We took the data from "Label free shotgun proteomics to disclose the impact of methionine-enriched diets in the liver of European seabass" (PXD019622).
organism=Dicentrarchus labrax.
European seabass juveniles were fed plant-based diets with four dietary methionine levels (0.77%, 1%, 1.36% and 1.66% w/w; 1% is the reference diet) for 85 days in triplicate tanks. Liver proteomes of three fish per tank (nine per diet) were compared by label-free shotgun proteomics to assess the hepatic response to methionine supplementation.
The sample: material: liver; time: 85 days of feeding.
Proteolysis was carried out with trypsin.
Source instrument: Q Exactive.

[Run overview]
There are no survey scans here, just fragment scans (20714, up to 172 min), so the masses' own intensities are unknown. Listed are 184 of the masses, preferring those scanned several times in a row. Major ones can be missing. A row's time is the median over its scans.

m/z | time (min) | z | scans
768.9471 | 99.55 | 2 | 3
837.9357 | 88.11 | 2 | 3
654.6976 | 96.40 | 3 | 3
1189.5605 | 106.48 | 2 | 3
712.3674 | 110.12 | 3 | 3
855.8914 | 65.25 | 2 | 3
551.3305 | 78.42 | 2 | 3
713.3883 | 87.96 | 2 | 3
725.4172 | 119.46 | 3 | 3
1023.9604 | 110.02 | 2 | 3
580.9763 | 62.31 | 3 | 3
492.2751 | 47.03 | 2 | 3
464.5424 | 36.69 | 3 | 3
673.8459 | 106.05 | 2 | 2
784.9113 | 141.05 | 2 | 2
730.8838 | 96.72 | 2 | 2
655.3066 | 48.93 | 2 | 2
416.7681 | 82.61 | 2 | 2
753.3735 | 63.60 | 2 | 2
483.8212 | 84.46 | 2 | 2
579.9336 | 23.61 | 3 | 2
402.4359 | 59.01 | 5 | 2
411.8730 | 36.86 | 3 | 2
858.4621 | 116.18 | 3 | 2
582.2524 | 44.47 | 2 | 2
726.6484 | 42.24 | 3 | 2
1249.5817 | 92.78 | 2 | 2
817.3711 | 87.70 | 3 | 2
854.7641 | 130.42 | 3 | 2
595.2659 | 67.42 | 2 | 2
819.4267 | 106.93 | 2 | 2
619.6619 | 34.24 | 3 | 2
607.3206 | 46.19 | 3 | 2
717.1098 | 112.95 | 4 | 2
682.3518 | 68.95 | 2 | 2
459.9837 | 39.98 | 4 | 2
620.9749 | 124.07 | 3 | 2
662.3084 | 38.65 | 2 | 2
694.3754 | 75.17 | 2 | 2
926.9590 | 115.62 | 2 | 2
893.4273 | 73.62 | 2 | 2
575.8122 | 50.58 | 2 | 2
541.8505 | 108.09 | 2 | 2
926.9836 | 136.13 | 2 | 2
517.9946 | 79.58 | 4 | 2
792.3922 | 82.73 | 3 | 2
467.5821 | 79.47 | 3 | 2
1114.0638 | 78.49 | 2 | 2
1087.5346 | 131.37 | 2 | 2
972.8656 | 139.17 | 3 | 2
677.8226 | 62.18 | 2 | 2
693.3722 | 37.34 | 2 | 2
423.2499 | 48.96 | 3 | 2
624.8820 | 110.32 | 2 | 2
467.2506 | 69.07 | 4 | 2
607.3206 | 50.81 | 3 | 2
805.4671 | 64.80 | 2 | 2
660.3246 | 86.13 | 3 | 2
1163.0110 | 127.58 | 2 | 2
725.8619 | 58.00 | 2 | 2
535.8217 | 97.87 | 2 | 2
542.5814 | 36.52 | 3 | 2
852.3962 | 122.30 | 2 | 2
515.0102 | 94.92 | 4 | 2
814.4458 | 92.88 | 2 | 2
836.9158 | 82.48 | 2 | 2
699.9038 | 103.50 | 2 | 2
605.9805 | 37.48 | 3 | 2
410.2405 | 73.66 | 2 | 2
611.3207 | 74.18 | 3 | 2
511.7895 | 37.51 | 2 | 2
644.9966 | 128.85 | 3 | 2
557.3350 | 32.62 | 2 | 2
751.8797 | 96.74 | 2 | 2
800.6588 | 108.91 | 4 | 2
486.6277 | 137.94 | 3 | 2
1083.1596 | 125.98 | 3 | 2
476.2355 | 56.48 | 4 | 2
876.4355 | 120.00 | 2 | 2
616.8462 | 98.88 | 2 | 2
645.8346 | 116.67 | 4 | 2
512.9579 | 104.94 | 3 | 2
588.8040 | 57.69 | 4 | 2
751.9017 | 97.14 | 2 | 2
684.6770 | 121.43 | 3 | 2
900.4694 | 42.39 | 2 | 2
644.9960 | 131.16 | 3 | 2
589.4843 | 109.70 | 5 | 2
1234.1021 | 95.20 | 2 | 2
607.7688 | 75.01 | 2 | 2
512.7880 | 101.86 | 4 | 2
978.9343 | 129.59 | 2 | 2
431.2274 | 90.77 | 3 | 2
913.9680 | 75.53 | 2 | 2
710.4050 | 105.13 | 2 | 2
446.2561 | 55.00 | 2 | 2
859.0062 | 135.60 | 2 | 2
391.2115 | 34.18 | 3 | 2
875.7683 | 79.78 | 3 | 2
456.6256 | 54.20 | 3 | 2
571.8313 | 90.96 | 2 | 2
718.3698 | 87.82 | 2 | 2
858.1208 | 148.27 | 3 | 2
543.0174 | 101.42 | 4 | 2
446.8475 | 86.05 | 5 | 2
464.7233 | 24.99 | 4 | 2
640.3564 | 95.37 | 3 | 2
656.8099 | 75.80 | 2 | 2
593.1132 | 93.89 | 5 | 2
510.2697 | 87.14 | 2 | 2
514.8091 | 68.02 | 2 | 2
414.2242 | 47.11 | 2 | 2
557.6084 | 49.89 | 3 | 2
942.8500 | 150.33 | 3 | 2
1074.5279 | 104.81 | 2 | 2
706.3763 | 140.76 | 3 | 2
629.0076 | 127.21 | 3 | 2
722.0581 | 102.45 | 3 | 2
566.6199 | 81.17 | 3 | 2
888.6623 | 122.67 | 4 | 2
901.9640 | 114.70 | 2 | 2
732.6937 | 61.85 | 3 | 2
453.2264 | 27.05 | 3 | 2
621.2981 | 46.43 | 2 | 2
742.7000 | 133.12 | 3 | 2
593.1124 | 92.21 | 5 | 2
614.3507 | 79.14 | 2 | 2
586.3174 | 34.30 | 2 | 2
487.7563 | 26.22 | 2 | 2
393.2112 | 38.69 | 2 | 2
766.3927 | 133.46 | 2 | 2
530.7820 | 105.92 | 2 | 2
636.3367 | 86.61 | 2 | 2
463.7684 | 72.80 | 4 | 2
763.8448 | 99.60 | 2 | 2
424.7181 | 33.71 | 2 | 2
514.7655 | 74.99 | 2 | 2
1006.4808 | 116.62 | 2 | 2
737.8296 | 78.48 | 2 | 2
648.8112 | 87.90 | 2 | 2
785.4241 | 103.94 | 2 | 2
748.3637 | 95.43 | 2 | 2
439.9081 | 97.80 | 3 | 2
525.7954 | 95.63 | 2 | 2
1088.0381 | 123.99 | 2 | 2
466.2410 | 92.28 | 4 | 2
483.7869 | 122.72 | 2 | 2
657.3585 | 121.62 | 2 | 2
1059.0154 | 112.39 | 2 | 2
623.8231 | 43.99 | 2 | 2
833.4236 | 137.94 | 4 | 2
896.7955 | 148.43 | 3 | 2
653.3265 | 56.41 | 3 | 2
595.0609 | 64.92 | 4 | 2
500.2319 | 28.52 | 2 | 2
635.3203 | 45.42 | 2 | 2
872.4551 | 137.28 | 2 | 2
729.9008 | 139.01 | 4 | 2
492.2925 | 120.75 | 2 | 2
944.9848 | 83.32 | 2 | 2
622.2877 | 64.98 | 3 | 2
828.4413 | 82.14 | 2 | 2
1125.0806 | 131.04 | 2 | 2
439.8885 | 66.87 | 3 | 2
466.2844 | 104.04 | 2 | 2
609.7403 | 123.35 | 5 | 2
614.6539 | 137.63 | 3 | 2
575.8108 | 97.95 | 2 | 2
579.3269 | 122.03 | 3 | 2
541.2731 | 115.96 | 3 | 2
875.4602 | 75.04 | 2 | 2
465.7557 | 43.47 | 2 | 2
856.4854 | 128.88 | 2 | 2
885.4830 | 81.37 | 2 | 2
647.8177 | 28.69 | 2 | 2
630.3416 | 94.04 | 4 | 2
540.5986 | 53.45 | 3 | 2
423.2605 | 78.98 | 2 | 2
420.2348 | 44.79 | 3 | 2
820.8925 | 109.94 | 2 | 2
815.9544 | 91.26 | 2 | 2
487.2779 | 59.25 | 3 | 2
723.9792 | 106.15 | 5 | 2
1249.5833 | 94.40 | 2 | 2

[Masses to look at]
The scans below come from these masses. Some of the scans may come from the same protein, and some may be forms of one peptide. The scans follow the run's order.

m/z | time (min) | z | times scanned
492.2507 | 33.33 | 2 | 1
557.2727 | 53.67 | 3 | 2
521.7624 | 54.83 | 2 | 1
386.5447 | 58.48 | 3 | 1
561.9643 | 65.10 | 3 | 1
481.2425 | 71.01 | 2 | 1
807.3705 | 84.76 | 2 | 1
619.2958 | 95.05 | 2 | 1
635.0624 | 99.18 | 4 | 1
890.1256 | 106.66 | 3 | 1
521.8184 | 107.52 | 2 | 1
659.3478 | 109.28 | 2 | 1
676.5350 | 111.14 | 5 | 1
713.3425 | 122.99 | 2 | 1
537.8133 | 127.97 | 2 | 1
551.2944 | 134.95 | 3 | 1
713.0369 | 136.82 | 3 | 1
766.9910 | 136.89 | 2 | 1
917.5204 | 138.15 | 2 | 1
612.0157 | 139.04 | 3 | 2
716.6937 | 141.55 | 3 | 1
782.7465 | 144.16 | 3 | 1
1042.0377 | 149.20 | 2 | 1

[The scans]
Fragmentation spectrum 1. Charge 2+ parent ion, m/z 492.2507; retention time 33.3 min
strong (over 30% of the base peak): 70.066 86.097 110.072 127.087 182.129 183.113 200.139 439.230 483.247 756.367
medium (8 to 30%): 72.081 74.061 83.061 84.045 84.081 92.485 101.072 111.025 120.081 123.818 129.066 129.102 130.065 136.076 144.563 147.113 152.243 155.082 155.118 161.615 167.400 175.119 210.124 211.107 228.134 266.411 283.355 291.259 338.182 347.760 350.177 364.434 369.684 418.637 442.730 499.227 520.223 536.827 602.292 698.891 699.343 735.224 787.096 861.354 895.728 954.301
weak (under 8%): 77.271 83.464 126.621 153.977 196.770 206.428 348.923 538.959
Plausible peptides:
* QVGPYTYR 0.99
Source protein: Lysosome membrane protein 2 (LOC127370461, A0A8C4F2D3)
Fragment assignments: 175.12 = y1 +R | 338.18 = y2 +Y | 439.23 = y3 +T | 602.29 = y4 +Y | 699.34 = y5 +P | 350.18 = y5++ | 756.37 = y6 +G | 228.13 = b2 +QV | 369.68 = y6-H2O++ | 210.12 = b2-H2O | 211.11 = b2-NH3 | 101.07 = a1 | 200.14 = a2 | 483.25 = precursor-H2O++ | 70.07 = immonium P | 72.08 = immonium V | 74.06 = immonium T | 84.05 = immonium Q-NH3 | 136.08 = immonium Y

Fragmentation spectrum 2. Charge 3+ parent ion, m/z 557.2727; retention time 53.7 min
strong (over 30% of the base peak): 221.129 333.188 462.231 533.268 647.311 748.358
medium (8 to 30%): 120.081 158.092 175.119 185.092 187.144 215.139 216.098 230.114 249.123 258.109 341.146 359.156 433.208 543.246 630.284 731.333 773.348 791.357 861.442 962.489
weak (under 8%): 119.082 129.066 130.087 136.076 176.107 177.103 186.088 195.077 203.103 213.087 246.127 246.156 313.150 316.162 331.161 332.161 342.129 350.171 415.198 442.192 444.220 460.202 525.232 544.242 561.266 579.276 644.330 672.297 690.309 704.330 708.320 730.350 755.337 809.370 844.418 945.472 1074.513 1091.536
Plausible peptides:
* TFTTQETITNAESAR 0.99
Source protein: Glucose-6-phosphate isomerase (gpia, A0A8C4GXS2)
Fragment assignments: 175.12 = y1 +R | 246.16 = y2 +A | 333.19 = y3 +S | 462.23 = y4 +E | 533.27 = y5 +A | 647.31 = y6 +N | 748.36 = y7 +T | 861.44 = y8 +I | 962.49 = y9 +T | 1091.54 = y10 +E | 249.12 = b2 +TF | 350.17 = b3 +T | 579.28 = b5 +TQ | 708.32 = b6 +E | 809.37 = b7 +T | 158.09 = y1-NH3 | 316.16 = y3-NH3 | 444.22 = y4-H2O | 630.28 = y6-NH3 | 730.35 = y7-H2O | 731.33 = y7-NH3 | 844.42 = y8-NH3 | 945.47 = y9-NH3 | 1074.51 = y10-NH3 | 332.16 = b3-H2O | 433.21 = b4-H2O | 561.27 = b5-H2O | 690.31 = b6-H2O | 791.36 = b7-H2O | 221.13 = a2 | 185.09 = internal TT-H2O | 186.09 = internal NA | 187.14 = internal TI-CO | 203.10 = internal TT | 215.14 = internal TI | 216.10 = internal TN | 230.11 = internal TQ | 258.11 = internal QE | 313.15 = internal TTQ-H2O | 331.16 = internal TTQ | 341.15 = internal TQE-H2O | 359.16 = internal TQE | 460.20 = internal TTQE | 120.08 = immonium F

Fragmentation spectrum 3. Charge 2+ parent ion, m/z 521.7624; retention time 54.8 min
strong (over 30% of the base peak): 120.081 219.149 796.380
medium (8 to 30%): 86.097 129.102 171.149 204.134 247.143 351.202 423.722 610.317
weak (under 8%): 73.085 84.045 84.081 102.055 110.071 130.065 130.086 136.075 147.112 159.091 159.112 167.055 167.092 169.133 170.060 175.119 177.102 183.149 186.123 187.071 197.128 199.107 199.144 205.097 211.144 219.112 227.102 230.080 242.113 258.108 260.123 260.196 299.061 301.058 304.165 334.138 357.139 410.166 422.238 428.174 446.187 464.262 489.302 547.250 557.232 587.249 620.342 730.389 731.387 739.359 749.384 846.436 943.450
Plausible peptides:
* VFGESTAFGK 0.99
Source protein: 14 kDa phosphohistidine phosphatase (si:dkey-51e6.1, A0A8P4KIE5)
Fragment assignments: 147.11 = y1 +K | 204.13 = y2 +G | 351.20 = y3 +F | 422.24 = y4 +A | 610.32 = y6 +ST | 739.36 = y7 +E | 796.38 = y8 +G | 943.45 = y9 +F | 247.14 = b2 +VF | 304.17 = b3 +G | 129.10 = y1-H2O | 130.09 = y1-NH3 | 186.12 = y2-H2O | 219.15 = a2 | 177.10 = internal FG-CO | 187.07 = internal GE | 205.10 = internal FG | 219.11 = internal AF | 242.11 = internal STA-H2O | 260.12 = internal STA | 334.14 = internal FGE | 84.05 = immonium E-H2O | 84.08 = immonium K-NH3 | 102.06 = immonium E | 120.08 = immonium F

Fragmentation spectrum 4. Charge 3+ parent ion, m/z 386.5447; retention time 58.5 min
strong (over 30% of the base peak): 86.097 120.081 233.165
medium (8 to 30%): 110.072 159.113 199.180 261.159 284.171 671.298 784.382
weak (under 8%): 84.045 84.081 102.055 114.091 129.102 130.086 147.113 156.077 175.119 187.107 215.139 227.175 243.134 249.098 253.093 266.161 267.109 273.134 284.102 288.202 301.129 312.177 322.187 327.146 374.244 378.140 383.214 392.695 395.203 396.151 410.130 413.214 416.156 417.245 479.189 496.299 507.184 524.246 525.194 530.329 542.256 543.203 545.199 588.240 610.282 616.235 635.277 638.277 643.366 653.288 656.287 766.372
Plausible peptides:
* LFILEEEHK 0.99
Source protein: Formimidoyltransferase-cyclodeaminase (ftcd, A0A8C4H032)
Fragment assignments: 147.11 = y1 +K | 284.17 = y2 +H | 413.21 = y3 +E | 542.26 = y4 +E | 671.30 = y5 +E | 784.38 = y6 +L | 392.70 = y6++ | 261.16 = b2 +LF | 374.24 = b3 +I | 129.10 = y1-H2O | 130.09 = y1-NH3 | 266.16 = y2-H2O | 395.20 = y3-H2O | 524.25 = y4-H2O | 653.29 = y5-H2O | 327.15 = y5-H2O++ | 766.37 = y6-H2O | 233.17 = a2 | 199.18 = internal IL-CO | 215.14 = internal LE-CO | 227.18 = internal IL | 243.13 = internal LE | 249.10 = internal EH-H2O | 267.11 = internal EH | 378.14 = internal EEH-H2O | 396.15 = internal EEH | 525.19 = internal EEEH | 84.05 = immonium E-H2O | 84.08 = immonium K-NH3 | 86.10 = immonium L/I | 102.06 = immonium E | 110.07 = immonium H | 120.08 = immonium F

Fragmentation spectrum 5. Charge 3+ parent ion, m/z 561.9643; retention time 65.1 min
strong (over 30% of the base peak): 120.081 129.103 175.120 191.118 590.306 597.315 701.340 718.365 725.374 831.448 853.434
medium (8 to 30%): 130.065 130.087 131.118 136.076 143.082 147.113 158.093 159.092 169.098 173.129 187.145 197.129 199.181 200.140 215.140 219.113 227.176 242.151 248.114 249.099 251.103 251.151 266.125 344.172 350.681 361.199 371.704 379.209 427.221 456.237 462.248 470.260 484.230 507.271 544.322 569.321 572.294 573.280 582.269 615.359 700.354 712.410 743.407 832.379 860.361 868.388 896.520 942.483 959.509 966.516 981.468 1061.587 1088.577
Plausible peptides:
* AFQHLQQLQQTWR 0.99
Source protein: Geranylgeranyl transferase type-1 subunit beta (pggt1b, A0A8P4KAV3)
Fragment assignments: 175.12 = y1 +R | 361.20 = y2 +W | 462.25 = y3 +T | 590.31 = y4 +Q | 718.37 = y5 +Q | 831.45 = y6 +L | 959.51 = y7 +Q | 219.11 = b2 +AF | 484.23 = b4 +QH | 597.32 = b5 +L | 725.37 = b6 +Q | 853.43 = b7 +Q | 427.22 = b7++ | 966.52 = b8 +L | 158.09 = y1-NH3 | 344.17 = y2-NH3 | 572.29 = y4-H2O | 573.28 = y4-NH3 | 700.35 = y5-H2O | 701.34 = y5-NH3 | 350.68 = y5-H2O++ | 942.48 = y7-NH3 | 191.12 = a2 | 456.24 = a4 | 569.32 = a5 | 242.15 = internal LQ | 251.15 = internal HL | 266.13 = internal QH | 379.21 = internal QHL | 507.27 = internal QHLQ | 120.08 = immonium F | 159.09 = immonium W

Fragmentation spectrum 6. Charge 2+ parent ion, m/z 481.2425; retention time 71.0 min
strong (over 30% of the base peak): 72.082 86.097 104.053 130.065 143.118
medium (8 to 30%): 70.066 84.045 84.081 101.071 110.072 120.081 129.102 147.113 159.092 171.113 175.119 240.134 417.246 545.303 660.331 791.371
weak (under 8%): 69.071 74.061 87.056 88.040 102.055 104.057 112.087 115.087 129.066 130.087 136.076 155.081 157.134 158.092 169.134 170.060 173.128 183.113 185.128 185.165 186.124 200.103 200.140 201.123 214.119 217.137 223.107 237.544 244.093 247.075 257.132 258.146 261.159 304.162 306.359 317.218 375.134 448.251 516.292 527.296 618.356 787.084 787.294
Plausible peptides:
* GLMDQLER 0.99
Source protein: Utrophin (utrn, A0A8C4ESG3)
Fragment assignments: 175.12 = y1 +R | 304.16 = y2 +E | 417.25 = y3 +L | 545.30 = y4 +Q | 660.33 = y5 +D | 791.37 = y6 +M | 171.11 = b2 +GL | 158.09 = y1-NH3 | 527.30 = y4-H2O | 143.12 = a2 | 244.09 = internal DQ | 247.08 = internal MD | 375.13 = internal MDQ | 84.05 = immonium E-H2O | 86.10 = immonium L/I | 88.04 = immonium D | 101.07 = immonium Q | 102.06 = immonium E | 104.05 = immonium M | 112.09 = immonium R-NH3

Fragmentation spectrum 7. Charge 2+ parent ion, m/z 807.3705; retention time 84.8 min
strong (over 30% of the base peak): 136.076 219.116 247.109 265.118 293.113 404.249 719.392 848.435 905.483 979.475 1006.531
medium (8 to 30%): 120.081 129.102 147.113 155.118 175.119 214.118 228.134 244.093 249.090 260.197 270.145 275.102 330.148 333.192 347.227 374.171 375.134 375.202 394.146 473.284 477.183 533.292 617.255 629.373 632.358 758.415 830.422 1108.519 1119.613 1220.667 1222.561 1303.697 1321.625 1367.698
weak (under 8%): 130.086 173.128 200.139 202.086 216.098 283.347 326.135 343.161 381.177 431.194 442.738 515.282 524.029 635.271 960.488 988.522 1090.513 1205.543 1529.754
Plausible peptides:
* EYVNEMESVEGSLK 0.99
Source protein: Utrophin (utrn, A0A8C4ESG3)
Fragment assignments: 147.11 = y1 +K | 260.20 = y2 +L | 347.23 = y3 +S | 404.25 = y4 +G | 533.29 = y5 +E | 632.36 = y6 +V | 719.39 = y7 +S | 848.44 = y8 +E | 979.48 = y9 +M | 1108.52 = y10 +E | 1222.56 = y11 +N | 1321.63 = y12 +V | 293.11 = b2 +EY | 635.27 = b5 +VNE | 129.10 = y1-H2O | 130.09 = y1-NH3 | 515.28 = y5-H2O | 830.42 = y8-H2O | 1090.51 = y10-H2O | 1205.54 = y11-NH3 | 275.10 = b2-H2O | 374.17 = b3-H2O | 617.26 = b5-H2O | 265.12 = a2 | 214.12 = internal VN | 216.10 = internal NE-CO | 244.09 = internal NE | 343.16 = internal VNE | 375.13 = internal NEM | 136.08 = immonium Y
Further peaks fit a co-eluting peptide: M[Oxidation]VM[Oxidation]TLTFEGVQAVR, charge 2, m/z 807.40; its peaks: 175.12 = y1 | 247.11 = b2 | 394.15 = b3 | 473.28 = y4 | 629.37 = y6 | 758.42 = y7 | 905.48 = y8 | 1006.53 = y9 | 1119.61 = y10 | 1220.67 = y11 | 1367.70 = y12

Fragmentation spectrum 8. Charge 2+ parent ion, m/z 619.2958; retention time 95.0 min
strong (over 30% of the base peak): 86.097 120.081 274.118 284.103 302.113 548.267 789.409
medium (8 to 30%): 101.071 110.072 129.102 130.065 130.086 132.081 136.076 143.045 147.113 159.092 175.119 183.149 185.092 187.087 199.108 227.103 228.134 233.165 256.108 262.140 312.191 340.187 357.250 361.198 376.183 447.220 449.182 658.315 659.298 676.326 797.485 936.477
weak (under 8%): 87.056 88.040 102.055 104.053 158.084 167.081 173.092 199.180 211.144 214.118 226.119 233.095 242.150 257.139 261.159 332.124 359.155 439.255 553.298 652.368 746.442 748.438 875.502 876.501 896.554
Plausible peptides:
* DWFLQTANDK 0.99
Source protein: Glucose-6-phosphate isomerase (gpia, A0A8C4GXS2)
Fragment assignments: 147.11 = y1 +K | 262.14 = y2 +D | 376.18 = y3 +N | 447.22 = y4 +A | 548.27 = y5 +T | 676.33 = y6 +Q | 789.41 = y7 +L | 936.48 = y8 +F | 302.11 = b2 +DW | 449.18 = b3 +F | 129.10 = y1-H2O | 130.09 = y1-NH3 | 359.16 = y3-NH3 | 658.32 = y6-H2O | 659.30 = y6-NH3 | 284.10 = b2-H2O | 88.04 = a1 | 274.12 = a2 | 173.09 = internal TA | 233.17 = internal FL-CO | 242.15 = internal LQ | 261.16 = internal FL | 86.10 = immonium L/I | 87.06 = immonium N | 101.07 = immonium Q | 120.08 = immonium F | 159.09 = immonium W

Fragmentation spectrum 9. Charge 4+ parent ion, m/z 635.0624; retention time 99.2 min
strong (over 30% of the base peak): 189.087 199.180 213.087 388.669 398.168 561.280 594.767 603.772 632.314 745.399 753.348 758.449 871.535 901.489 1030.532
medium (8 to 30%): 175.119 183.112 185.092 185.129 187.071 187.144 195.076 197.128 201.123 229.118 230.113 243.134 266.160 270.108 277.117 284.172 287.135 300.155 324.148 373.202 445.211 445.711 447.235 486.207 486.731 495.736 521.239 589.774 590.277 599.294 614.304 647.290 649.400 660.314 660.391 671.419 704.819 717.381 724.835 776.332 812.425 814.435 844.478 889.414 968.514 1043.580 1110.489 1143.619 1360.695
Plausible peptides:
* TSPPGGGSGHELTSELEGVLANYHK 0.90
Source protein: Utrophin (utrn, A0A8C4ESG3)
Fragment assignments: 284.17 = y2 +HK | 447.24 = y3 +Y | 561.28 = y4 +N | 632.31 = y5 +A | 745.40 = y6 +L | 373.20 = y6++ | 901.49 = y8 +GV | 1030.53 = y9 +E | 1143.62 = y10 +L | 189.09 = b2 +TS | 589.77 = b13++ | 266.16 = y2-H2O | 300.16 = internal LEG | 486.21 = internal ANYH | 590.28 = b13++ 13C

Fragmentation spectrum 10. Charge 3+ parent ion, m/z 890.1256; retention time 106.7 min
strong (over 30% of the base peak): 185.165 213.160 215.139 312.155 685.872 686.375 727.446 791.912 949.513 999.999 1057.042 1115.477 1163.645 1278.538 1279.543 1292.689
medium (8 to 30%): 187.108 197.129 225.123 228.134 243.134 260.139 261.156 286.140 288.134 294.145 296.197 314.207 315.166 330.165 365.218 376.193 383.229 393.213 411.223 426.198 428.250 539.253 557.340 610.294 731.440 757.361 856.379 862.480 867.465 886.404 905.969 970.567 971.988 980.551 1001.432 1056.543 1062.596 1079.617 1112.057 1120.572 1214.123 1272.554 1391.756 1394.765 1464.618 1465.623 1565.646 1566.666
Plausible peptides:
* ELSVQLGMLDPDERDKDGLPLTAR 0.90
Source protein: Peroxiredoxin-6 (prdx6, A0A8P4KPD6)
Fragment assignments: 557.34 = y5 | 727.45 = y7 +GL | 970.57 = y9 +KD | 685.87 = y12++ +ERD | 791.91 = y14++ +PD | 905.97 = y16++ +LD | 1000.00 = y18++ +GM | 1056.54 = y19++ +L | 1120.57 = y20++ +Q | 243.13 = b2 +EL | 330.17 = b3 +S | 1112.06 = y20-NH3++ | 225.12 = b2-H2O | 312.16 = b3-H2O | 411.22 = b4-H2O | 215.14 = a2 | 315.17 = internal SVQ | 383.23 = internal PLTA | 428.25 = internal LSVQ | 686.38 = y12++ 13C | 1057.04 = y19++ 13C
Further peaks fit a co-eluting peptide: GLDVDSLVIEHIQVNK, charge 2, m/z 889.99; its peaks: 261.16 = y2 | 286.14 = b3 | 867.47 = y7 | 980.55 = y8 | 1079.62 = y9 | 1394.77 = y12

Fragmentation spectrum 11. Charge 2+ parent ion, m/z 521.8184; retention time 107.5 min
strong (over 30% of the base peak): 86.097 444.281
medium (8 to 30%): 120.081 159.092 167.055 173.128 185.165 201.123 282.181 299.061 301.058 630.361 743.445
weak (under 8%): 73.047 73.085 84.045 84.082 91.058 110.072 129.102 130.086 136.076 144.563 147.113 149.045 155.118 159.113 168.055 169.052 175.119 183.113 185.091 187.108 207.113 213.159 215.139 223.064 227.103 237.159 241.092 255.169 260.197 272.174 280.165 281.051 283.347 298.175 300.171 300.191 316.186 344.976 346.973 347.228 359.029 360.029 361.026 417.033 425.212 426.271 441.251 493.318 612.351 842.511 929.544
Plausible peptides:
* ISVLWPSLK 0.99
Source protein: Formimidoyltransferase-cyclodeaminase (ftcd, A0A8C4H032)
Fragment assignments: 147.11 = y1 +K | 260.20 = y2 +L | 347.23 = y3 +S | 444.28 = y4 +P | 630.36 = y5 +W | 743.45 = y6 +L | 842.51 = y7 +V | 929.54 = y8 +S | 201.12 = b2 +IS | 300.19 = b3 +V | 129.10 = y1-H2O | 130.09 = y1-NH3 | 426.27 = y4-H2O | 612.35 = y5-H2O | 183.11 = b2-H2O | 282.18 = b3-H2O | 173.13 = a2 | 159.11 = internal SV-CO | 185.09 = internal PS | 185.17 = internal VL-CO | 187.11 = internal SV | 213.16 = internal VL | 272.17 = internal LW-CO | 280.17 = internal PSL-H2O | 298.18 = internal PSL | 300.17 = internal LW | 84.08 = immonium K-NH3 | 86.10 = immonium L/I | 159.09 = immonium W

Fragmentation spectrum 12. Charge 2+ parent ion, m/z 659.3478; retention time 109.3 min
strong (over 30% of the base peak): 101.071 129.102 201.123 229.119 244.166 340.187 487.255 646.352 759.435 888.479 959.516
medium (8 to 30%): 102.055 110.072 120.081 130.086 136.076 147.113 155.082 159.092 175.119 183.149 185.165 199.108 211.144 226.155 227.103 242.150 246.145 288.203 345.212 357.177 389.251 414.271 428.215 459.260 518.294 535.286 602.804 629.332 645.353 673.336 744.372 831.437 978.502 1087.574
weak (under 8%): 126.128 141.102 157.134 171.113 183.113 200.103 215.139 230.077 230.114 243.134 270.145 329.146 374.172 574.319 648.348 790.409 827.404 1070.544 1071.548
Plausible peptides:
* DLQAELQETLR picked at isotope +2 0.99
Source protein: Utrophin (utrn, A0A8C4ESG3)
Fragment assignments: 175.12 = y1 +R | 288.20 = y2 +L | 389.25 = y3 +T | 518.29 = y4 +E | 646.35 = y5 +Q | 759.44 = y6 +L | 888.48 = y7 +E | 959.52 = y8 +A | 1087.57 = y9 +Q | 229.12 = b2 +DL | 357.18 = b3 +Q | 428.22 = b4 +A | 629.33 = y5-NH3 | 1070.54 = y9-NH3 | 535.29 = y9-H2O++ | 201.12 = a2 | 329.15 = internal QAE | 101.07 = immonium Q | 102.06 = immonium E | 1071.55 = y9-NH3 13C

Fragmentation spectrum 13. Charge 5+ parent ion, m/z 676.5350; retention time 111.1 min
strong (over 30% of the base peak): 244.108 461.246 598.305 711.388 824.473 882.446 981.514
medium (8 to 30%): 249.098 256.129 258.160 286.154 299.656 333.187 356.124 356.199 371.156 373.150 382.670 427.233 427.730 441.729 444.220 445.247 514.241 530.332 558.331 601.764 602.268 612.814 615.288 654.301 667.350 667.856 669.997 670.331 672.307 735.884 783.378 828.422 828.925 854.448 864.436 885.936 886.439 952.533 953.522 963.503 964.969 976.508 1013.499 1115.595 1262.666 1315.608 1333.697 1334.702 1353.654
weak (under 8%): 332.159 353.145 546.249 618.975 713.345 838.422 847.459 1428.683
Plausible peptides:
* VNYHTGPIVWGEPGTN[Deamidated]GQHAFYQLIHQGTR 0.98
Source protein: Glucose-6-phosphate isomerase (gpia, A0A8C4GXS2)
Fragment assignments: 333.19 = y3 +GTR | 461.25 = y4 +Q | 598.31 = y5 +H | 299.66 = y5++ | 711.39 = y6 +I | 356.20 = y6++ | 824.47 = y7 +L | 952.53 = y8 +Q | 1115.60 = y9 +Y | 1262.67 = y10 +F | 1333.70 = y11 +A | 667.35 = y11++ | 735.88 = y12++ +H | 828.42 = y14++ +GQ | 885.94 = y15++ +N[Deamidated] | 964.97 = y17++ +GT | 1013.50 = y18++ +P | 514.24 = b4 | 615.29 = b5 +T | 672.31 = b6 +G | 882.45 = b8 +PI | 441.73 = b8++ | 981.51 = b9 +V | 612.81 = b11++ +WG | 1353.65 = b12 +E | 444.22 = y4-NH3 | 654.30 = b6-H2O | 864.44 = b8-H2O | 963.50 = b9-H2O | 854.45 = a8 | 953.52 = a9 | 244.11 = internal WG | 256.13 = internal TGP | 258.16 = internal VW-CO | 286.15 = internal VW | 371.16 = internal PGTN[Deamidated] | 373.15 = internal WGE | 667.86 = y11++ 13C | 828.93 = y14++ 13C | 886.44 = y15++ 13C

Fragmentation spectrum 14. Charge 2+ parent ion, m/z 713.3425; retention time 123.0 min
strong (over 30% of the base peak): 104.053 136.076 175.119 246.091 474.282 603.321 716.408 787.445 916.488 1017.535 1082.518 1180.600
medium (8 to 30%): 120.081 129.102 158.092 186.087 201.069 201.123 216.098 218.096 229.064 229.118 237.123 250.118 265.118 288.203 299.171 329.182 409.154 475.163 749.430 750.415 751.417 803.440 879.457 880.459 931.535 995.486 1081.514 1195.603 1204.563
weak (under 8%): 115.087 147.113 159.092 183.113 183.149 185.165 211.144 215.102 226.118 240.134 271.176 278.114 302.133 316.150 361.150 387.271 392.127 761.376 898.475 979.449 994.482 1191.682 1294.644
Plausible peptides:
* MNYTEAIEWLR 0.99
Source protein: Asparagine--tRNA ligase, cytoplasmic (nars1, A0A8P4FX03)
Fragment assignments: 175.12 = y1 +R | 288.20 = y2 +L | 474.28 = y3 +W | 603.32 = y4 +E | 716.41 = y5 +I | 787.45 = y6 +A | 916.49 = y7 +E | 1017.54 = y8 +T | 1180.60 = y9 +Y | 1294.64 = y10 +N | 246.09 = b2 +MN | 409.15 = b3 +Y | 158.09 = y1-NH3 | 271.18 = y2-NH3 | 898.48 = y7-H2O | 229.06 = b2-NH3 | 392.13 = b3-NH3 | 218.10 = a2 | 237.12 = internal YT-CO | 250.12 = internal NY-CO | 265.12 = internal YT | 278.11 = internal NY | 302.13 = internal TEA | 104.05 = immonium M | 136.08 = immonium Y | 159.09 = immonium W
Further peaks fit a co-eluting peptide: LDISDEFSEVIR, charge 2, m/z 711.86; its peaks: 229.12 = b2 | 387.27 = y3 | 750.42 = y6 | 879.46 = y7 | 994.48 = y8 | 1081.51 = y9

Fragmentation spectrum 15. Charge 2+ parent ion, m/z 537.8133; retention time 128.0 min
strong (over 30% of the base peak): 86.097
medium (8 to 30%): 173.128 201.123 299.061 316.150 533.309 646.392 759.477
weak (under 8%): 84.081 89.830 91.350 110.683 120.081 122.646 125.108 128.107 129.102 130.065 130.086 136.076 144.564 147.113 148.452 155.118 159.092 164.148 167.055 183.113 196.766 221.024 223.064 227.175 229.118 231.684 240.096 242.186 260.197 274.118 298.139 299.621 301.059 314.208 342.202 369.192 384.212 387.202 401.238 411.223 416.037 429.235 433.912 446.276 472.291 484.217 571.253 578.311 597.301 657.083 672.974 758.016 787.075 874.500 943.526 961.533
Plausible peptides:
* LSDLLSWIK 0.99
Source protein: Utrophin (utrn, A0A8C4ESG3)
Fragment assignments: 147.11 = y1 +K | 260.20 = y2 +I | 446.28 = y3 +W | 533.31 = y4 +S | 646.39 = y5 +L | 759.48 = y6 +L | 874.50 = y7 +D | 961.53 = y8 +S | 201.12 = b2 +LS | 316.15 = b3 +D | 429.24 = b4 +L | 129.10 = y1-H2O | 130.09 = y1-NH3 | 242.19 = y2-H2O | 943.53 = y8-H2O | 183.11 = b2-H2O | 298.14 = b3-H2O | 411.22 = b4-H2O | 173.13 = a2 | 401.24 = a4 | 227.18 = internal LL | 229.12 = internal DL | 274.12 = internal SW | 314.21 = internal LLS | 342.20 = internal DLL | 369.19 = internal LSW-H2O | 387.20 = internal LSW | 84.08 = immonium K-NH3 | 86.10 = immonium L/I | 159.09 = immonium W

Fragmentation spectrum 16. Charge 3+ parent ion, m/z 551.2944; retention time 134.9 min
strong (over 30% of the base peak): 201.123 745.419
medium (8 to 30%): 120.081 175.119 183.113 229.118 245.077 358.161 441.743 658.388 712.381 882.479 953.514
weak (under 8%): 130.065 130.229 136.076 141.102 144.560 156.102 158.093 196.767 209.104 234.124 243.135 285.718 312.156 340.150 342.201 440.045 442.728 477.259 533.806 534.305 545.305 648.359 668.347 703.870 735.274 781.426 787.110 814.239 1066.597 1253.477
Plausible peptides:
* DLEDLLAHSIELQR 0.99
Source protein: Utrophin (utrn, A0A8C4ESG3)
Fragment assignments: 175.12 = y1 +R | 545.31 = y4 +ELQ | 658.39 = y5 +I | 745.42 = y6 +S | 882.48 = y7 +H | 441.74 = y7++ | 953.51 = y8 +A | 477.26 = y8++ | 1066.60 = y9 +L | 533.81 = y9++ | 712.38 = y12++ +EDL | 229.12 = b2 +DL | 358.16 = b3 +E | 158.09 = y1-NH3 | 703.87 = y12-NH3++ | 340.15 = b3-H2O | 201.12 = a2 | 209.10 = internal AH | 243.14 = internal LE | 245.08 = internal ED | 342.20 = internal DLL | 534.31 = y9++ 13C

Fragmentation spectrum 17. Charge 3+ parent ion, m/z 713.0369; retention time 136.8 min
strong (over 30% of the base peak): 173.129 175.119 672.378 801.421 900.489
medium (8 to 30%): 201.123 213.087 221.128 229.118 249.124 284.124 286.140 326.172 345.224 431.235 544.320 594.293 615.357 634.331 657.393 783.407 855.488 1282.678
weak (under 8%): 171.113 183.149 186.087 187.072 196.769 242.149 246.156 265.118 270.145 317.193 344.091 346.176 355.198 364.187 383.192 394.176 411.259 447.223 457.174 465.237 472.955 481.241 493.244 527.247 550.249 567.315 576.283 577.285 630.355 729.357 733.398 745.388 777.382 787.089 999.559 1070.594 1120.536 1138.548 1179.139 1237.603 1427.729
Plausible peptides:
* TVYTFVGSPDAVVEGALNAAR 0.99
Source protein: Formimidoyltransferase-cyclodeaminase (ftcd, A0A8C4H032)
Fragment assignments: 175.12 = y1 +R | 246.16 = y2 +A | 317.19 = y3 +A | 431.24 = y4 +N | 544.32 = y5 +L | 615.36 = y6 +A | 672.38 = y7 +G | 801.42 = y8 +E | 900.49 = y9 +V | 999.56 = y10 +V | 1070.59 = y11 +A | 1282.68 = y13 +PD | 201.12 = b2 +TV | 364.19 = b3 +Y | 465.24 = b4 +T | 1138.55 = b11 | 1237.60 = b12 +V | 783.41 = y8-H2O | 346.18 = b3-H2O | 447.22 = b4-H2O | 594.29 = b5-H2O | 1120.54 = b11-H2O | 173.13 = a2 | 171.11 = internal AV | 186.09 = internal NA | 187.07 = internal DA | 213.09 = internal PD | 221.13 = internal TF-CO | 229.12 = internal VE | 242.15 = internal GAL | 249.12 = internal TF | 265.12 = internal YT | 284.12 = internal PDA | 286.14 = internal DAV | 383.19 = internal PDAV

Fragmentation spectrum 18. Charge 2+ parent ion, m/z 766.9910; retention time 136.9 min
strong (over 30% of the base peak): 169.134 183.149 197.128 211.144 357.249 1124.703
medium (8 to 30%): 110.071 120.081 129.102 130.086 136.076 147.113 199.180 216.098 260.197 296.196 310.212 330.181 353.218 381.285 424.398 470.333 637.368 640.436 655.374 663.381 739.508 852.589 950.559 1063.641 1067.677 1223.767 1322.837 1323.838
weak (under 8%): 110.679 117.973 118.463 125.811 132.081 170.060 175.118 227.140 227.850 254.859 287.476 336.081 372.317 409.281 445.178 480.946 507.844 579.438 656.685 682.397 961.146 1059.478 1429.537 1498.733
Plausible peptides:
* LPVVGSQIVGLIPLK 0.99
Source protein: Formimidoyltransferase-cyclodeaminase (ftcd, A0A8C4H032)
Fragment assignments: 147.11 = y1 +K | 260.20 = y2 +L | 357.25 = y3 +P | 470.33 = y4 +I | 640.44 = y6 +GL | 739.51 = y7 +V | 852.59 = y8 +I | 1067.68 = y10 +SQ | 1124.70 = y11 +G | 1223.77 = y12 +V | 1322.84 = y13 +V | 211.14 = b2 +LP | 310.21 = b3 +V | 409.28 = b4 +V | 950.56 = b10 | 1063.64 = b11 +L | 129.10 = y1-H2O | 130.09 = y1-NH3 | 663.38 = b7-H2O | 183.15 = a2 | 381.29 = a4 | 169.13 = internal PV-CO | 197.13 = internal PV | 216.10 = internal SQ | 296.20 = internal PVV | 353.22 = internal PVVG | 1323.84 = y13 13C

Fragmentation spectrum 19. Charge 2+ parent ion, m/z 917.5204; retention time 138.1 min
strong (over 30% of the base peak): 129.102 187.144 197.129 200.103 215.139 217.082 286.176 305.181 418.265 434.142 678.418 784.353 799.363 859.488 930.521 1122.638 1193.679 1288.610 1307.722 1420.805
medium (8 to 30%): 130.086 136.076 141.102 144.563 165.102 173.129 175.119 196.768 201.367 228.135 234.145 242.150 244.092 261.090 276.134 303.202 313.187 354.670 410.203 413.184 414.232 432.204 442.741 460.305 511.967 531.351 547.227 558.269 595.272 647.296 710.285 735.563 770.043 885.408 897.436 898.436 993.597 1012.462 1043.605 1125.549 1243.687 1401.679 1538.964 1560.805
Plausible peptides:
* TLAQLNAETTLFIIASK 0.99
Source protein: Glucose-6-phosphate isomerase (gpia, A0A8C4GXS2)
Fragment assignments: 234.15 = y2 +SK | 305.18 = y3 +A | 418.27 = y4 +I | 531.35 = y5 +I | 678.42 = y6 +F | 993.60 = y9 +TTL | 1122.64 = y10 +E | 1193.68 = y11 +A | 1307.72 = y12 +N | 1420.81 = y13 +L | 215.14 = b2 +TL | 286.18 = b3 +A | 414.23 = b4 +Q | 129.10 = y1-H2O | 130.09 = y1-NH3 | 197.13 = b2-H2O | 187.14 = a2 | 313.19 = internal LAQ
Further peaks fit a co-eluting peptide: FQDTTEALAAATALVEGK, charge 2, m/z 918.47; its peaks: 276.13 = b2 | 859.49 = y9 | 930.52 = y10 | 1043.61 = y11 | 1243.69 = y13 | 1560.81 = y16

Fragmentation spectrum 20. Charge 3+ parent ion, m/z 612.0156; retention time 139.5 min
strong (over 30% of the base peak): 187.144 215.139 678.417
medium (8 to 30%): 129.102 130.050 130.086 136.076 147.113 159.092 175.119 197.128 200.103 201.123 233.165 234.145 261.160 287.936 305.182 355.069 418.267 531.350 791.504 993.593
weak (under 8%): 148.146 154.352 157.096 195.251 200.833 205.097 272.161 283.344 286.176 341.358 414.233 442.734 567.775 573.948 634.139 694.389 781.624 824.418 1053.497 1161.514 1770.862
The same neutral mass as scan 19, at another charge. Recurring here: that scan's b3, b4, y2, y3, y4, y5, y6 and y9.
Plausible peptides:
* TLAQLNAETTLFIIASK 0.99
Source protein: Glucose-6-phosphate isomerase (gpia, A0A8C4GXS2)
Fragment assignments: 147.11 = y1 +K | 234.15 = y2 +S | 305.18 = y3 +A | 418.27 = y4 +I | 531.35 = y5 +I | 678.42 = y6 +F | 791.50 = y7 +L | 993.59 = y9 +TT | 215.14 = b2 +TL | 286.18 = b3 +A | 414.23 = b4 +Q | 129.10 = y1-H2O | 130.09 = y1-NH3 | 201.12 = y4-NH3++ | 197.13 = b2-H2O | 694.39 = b7-H2O | 824.42 = b8-NH3 | 187.14 = a2 | 200.10 = internal AQ | 233.17 = internal LF-CO | 261.16 = internal LF | 272.16 = internal IAS

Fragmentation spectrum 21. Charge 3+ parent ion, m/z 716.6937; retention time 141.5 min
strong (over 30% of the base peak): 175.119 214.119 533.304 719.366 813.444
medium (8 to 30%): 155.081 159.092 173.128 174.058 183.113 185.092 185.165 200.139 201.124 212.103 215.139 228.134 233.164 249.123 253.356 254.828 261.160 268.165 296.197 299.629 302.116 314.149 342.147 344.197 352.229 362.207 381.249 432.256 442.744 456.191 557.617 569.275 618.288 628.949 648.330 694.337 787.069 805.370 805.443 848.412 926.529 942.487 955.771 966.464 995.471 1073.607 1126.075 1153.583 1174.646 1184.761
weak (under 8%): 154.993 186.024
Plausible peptides:
* PGLLLGDEFPNFEADTTVGR 0.99
Source protein: Peroxiredoxin-6 (prdx6, A0A8P4KPD6)
Fragment assignments: 175.12 = y1 +R | 432.26 = y4 +TVG | 533.30 = y5 +T | 648.33 = y6 +D | 719.37 = y7 +A | 848.41 = y8 +E | 995.47 = y9 +F | 155.08 = b2 +PG | 268.17 = b3 +L | 381.25 = b4 +L | 942.49 = b9 | 1153.58 = b11 +PN

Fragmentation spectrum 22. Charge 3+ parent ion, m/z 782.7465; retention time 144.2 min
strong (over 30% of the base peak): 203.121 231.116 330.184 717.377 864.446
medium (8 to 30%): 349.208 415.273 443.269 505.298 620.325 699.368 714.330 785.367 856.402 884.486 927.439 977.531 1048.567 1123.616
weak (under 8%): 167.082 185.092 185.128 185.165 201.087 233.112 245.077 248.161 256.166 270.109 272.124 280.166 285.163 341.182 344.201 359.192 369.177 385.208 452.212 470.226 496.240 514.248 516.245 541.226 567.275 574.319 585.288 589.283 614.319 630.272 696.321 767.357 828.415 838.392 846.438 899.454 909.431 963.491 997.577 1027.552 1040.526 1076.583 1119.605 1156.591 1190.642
Plausible peptides:
* VMVIPSLSEAEAAALFPN[Deamidated]GVTTK 0.99
Source protein: Peroxiredoxin-6 (prdx6, A0A8P4KPD6)
Fragment assignments: 248.16 = y2 +TK | 349.21 = y3 +T | 505.30 = y5 +GV | 620.33 = y6 +N[Deamidated] | 717.38 = y7 +P | 359.19 = y7++ | 864.45 = y8 +F | 977.53 = y9 +L | 1048.57 = y10 +A | 1119.61 = y11 +A | 1190.64 = y12 +A | 231.12 = b2 +VM | 330.18 = b3 +V | 443.27 = b4 +I | 1027.55 = b10 | 1156.59 = b11 +E | 699.37 = y7-H2O | 846.44 = y8-H2O | 203.12 = a2 | 415.27 = a4 | 167.08 = internal PS-H2O | 185.09 = internal PS | 185.13 = internal AL | 201.09 = internal EA | 256.17 = internal AAL | 270.11 = internal PN[Deamidated]G | 272.12 = internal AEA | 344.20 = internal MVI | 369.18 = internal PN[Deamidated]GV | 385.21 = internal PSLS | 470.23 = internal PN[Deamidated]GVT | 514.25 = internal PSLSE | 585.29 = internal PSLSEA

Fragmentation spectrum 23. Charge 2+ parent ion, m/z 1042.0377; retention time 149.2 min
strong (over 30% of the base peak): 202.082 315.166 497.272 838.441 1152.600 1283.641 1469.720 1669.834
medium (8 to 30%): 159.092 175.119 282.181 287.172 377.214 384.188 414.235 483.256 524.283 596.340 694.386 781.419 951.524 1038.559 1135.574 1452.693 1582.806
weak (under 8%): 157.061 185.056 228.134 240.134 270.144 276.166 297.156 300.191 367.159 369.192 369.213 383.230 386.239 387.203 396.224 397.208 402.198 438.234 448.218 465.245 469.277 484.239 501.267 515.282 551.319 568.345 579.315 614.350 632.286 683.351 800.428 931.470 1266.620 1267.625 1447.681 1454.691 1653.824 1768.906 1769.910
Plausible peptides:
* SNLVSIWMNSIGSGLFTTR 0.99
Source protein: Lysosome membrane protein 2 (LOC127370461, A0A8C4F2D3)
Fragment assignments: 175.12 = y1 +R | 276.17 = y2 +T | 377.21 = y3 +T | 524.28 = y4 +F | 694.39 = y6 +GL | 781.42 = y7 +S | 838.44 = y8 +G | 951.52 = y9 +I | 1038.56 = y10 +S | 1152.60 = y11 +N | 1283.64 = y12 +M | 1469.72 = y13 +W | 1582.81 = y14 +I | 1669.83 = y15 +S | 1768.91 = y16 +V | 202.08 = b2 +SN | 315.17 = b3 +L | 414.24 = b4 +V | 501.27 = b5 +S | 614.35 = b6 +I | 800.43 = b7 +W | 931.47 = b8 +M | 1135.57 = y11-NH3 | 1266.62 = y12-NH3 | 1452.69 = y13-NH3 | 185.06 = b2-NH3 | 297.16 = b3-H2O | 396.22 = b4-H2O | 397.21 = b4-NH3 | 483.26 = b5-H2O | 484.24 = b5-NH3 | 596.34 = b6-H2O | 287.17 = a3 | 386.24 = a4 | 228.13 = internal NL | 282.18 = internal LVS-H2O | 300.19 = internal LVS | 369.19 = internal SIW-H2O | 387.20 = internal SIW | 159.09 = immonium W | 1267.63 = y12-NH3 13C | 1769.91 = y16 13C

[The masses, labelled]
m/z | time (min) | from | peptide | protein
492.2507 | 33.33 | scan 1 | QVGPYTYR | Lysosome membrane protein 2 (A0A8C4F2D3)
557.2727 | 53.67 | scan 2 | TFTTQETITNAESAR | gpia
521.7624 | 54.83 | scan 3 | VFGESTAFGK | si:dkey-51e6.1
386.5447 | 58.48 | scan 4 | LFILEEEHK | ftcd
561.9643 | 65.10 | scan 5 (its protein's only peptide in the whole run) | AFQHLQQLQQTWR | pggt1b (rests on one peptide)
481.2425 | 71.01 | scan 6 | GLMDQLER | utrn
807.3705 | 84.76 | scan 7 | EYVNEMESVEGSLK | utrn
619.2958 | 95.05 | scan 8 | DWFLQTANDK | gpia
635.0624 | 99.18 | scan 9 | TSPPGGGSGHELTSELEGVLANYHK | utrn
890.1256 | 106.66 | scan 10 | ELSVQLGMLDPDERDKDGLPLTAR | prdx6
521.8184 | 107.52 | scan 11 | ISVLWPSLK | ftcd
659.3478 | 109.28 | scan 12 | DLQAELQETLR picked at isotope +2 | utrn
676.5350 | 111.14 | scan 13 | VNYHTGPIVWGEPGTN[Deamidated]GQHAFYQLIHQGTR | gpia
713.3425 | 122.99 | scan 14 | MNYTEAIEWLR | nars1
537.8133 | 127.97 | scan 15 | LSDLLSWIK | utrn
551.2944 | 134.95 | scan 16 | DLEDLLAHSIELQR | utrn
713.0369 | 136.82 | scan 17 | TVYTFVGSPDAVVEGALNAAR | ftcd
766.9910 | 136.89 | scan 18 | LPVVGSQIVGLIPLK | ftcd
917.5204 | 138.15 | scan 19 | TLAQLNAETTLFIIASK | gpia
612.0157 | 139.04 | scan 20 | TLAQLNAETTLFIIASK | gpia
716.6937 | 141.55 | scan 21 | PGLLLGDEFPNFEADTTVGR | prdx6
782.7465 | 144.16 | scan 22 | VMVIPSLSEAEAAALFPN[Deamidated]GVTTK | prdx6
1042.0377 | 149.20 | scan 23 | SNLVSIWMNSIGSGLFTTR | Lysosome membrane protein 2 (A0A8C4F2D3)

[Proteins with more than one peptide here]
- Scans 1 and 23: 2 peptides of Lysosome membrane protein 2 (LOC127370461, A0A8C4F2D3). These scans cover residues 87-94 and 156-174 of its 520 residues.
- Scans 2, 8, 13, 19 and 20: 4 peptides of Glucose-6-phosphate isomerase (gpia, A0A8C4GXS2). These scans cover residues 194-235 and 370-399 of its 553 residues.
- Scans 4, 11, 17 and 18: 4 peptides of Formimidoyltransferase-cyclodeaminase (ftcd, A0A8C4H032). These scans cover residues 53-73, 268-282, 297-305 and 463-471 of its 545 residues.
- Scans 6, 7, 9, 12, 15 and 16: 6 peptides of Utrophin (utrn, A0A8C4ESG3). These scans cover residues 706-714, 764-771, 1037-1050, 1172-1196, 1773-1783 and 2262-2275 of its 3546 residues.
- Scans 10, 21 and 22: 3 peptides of Peroxiredoxin-6 (prdx6, A0A8P4KPD6). These scans cover residues 2-21, 107-130 and 185-207 of its 221 residues.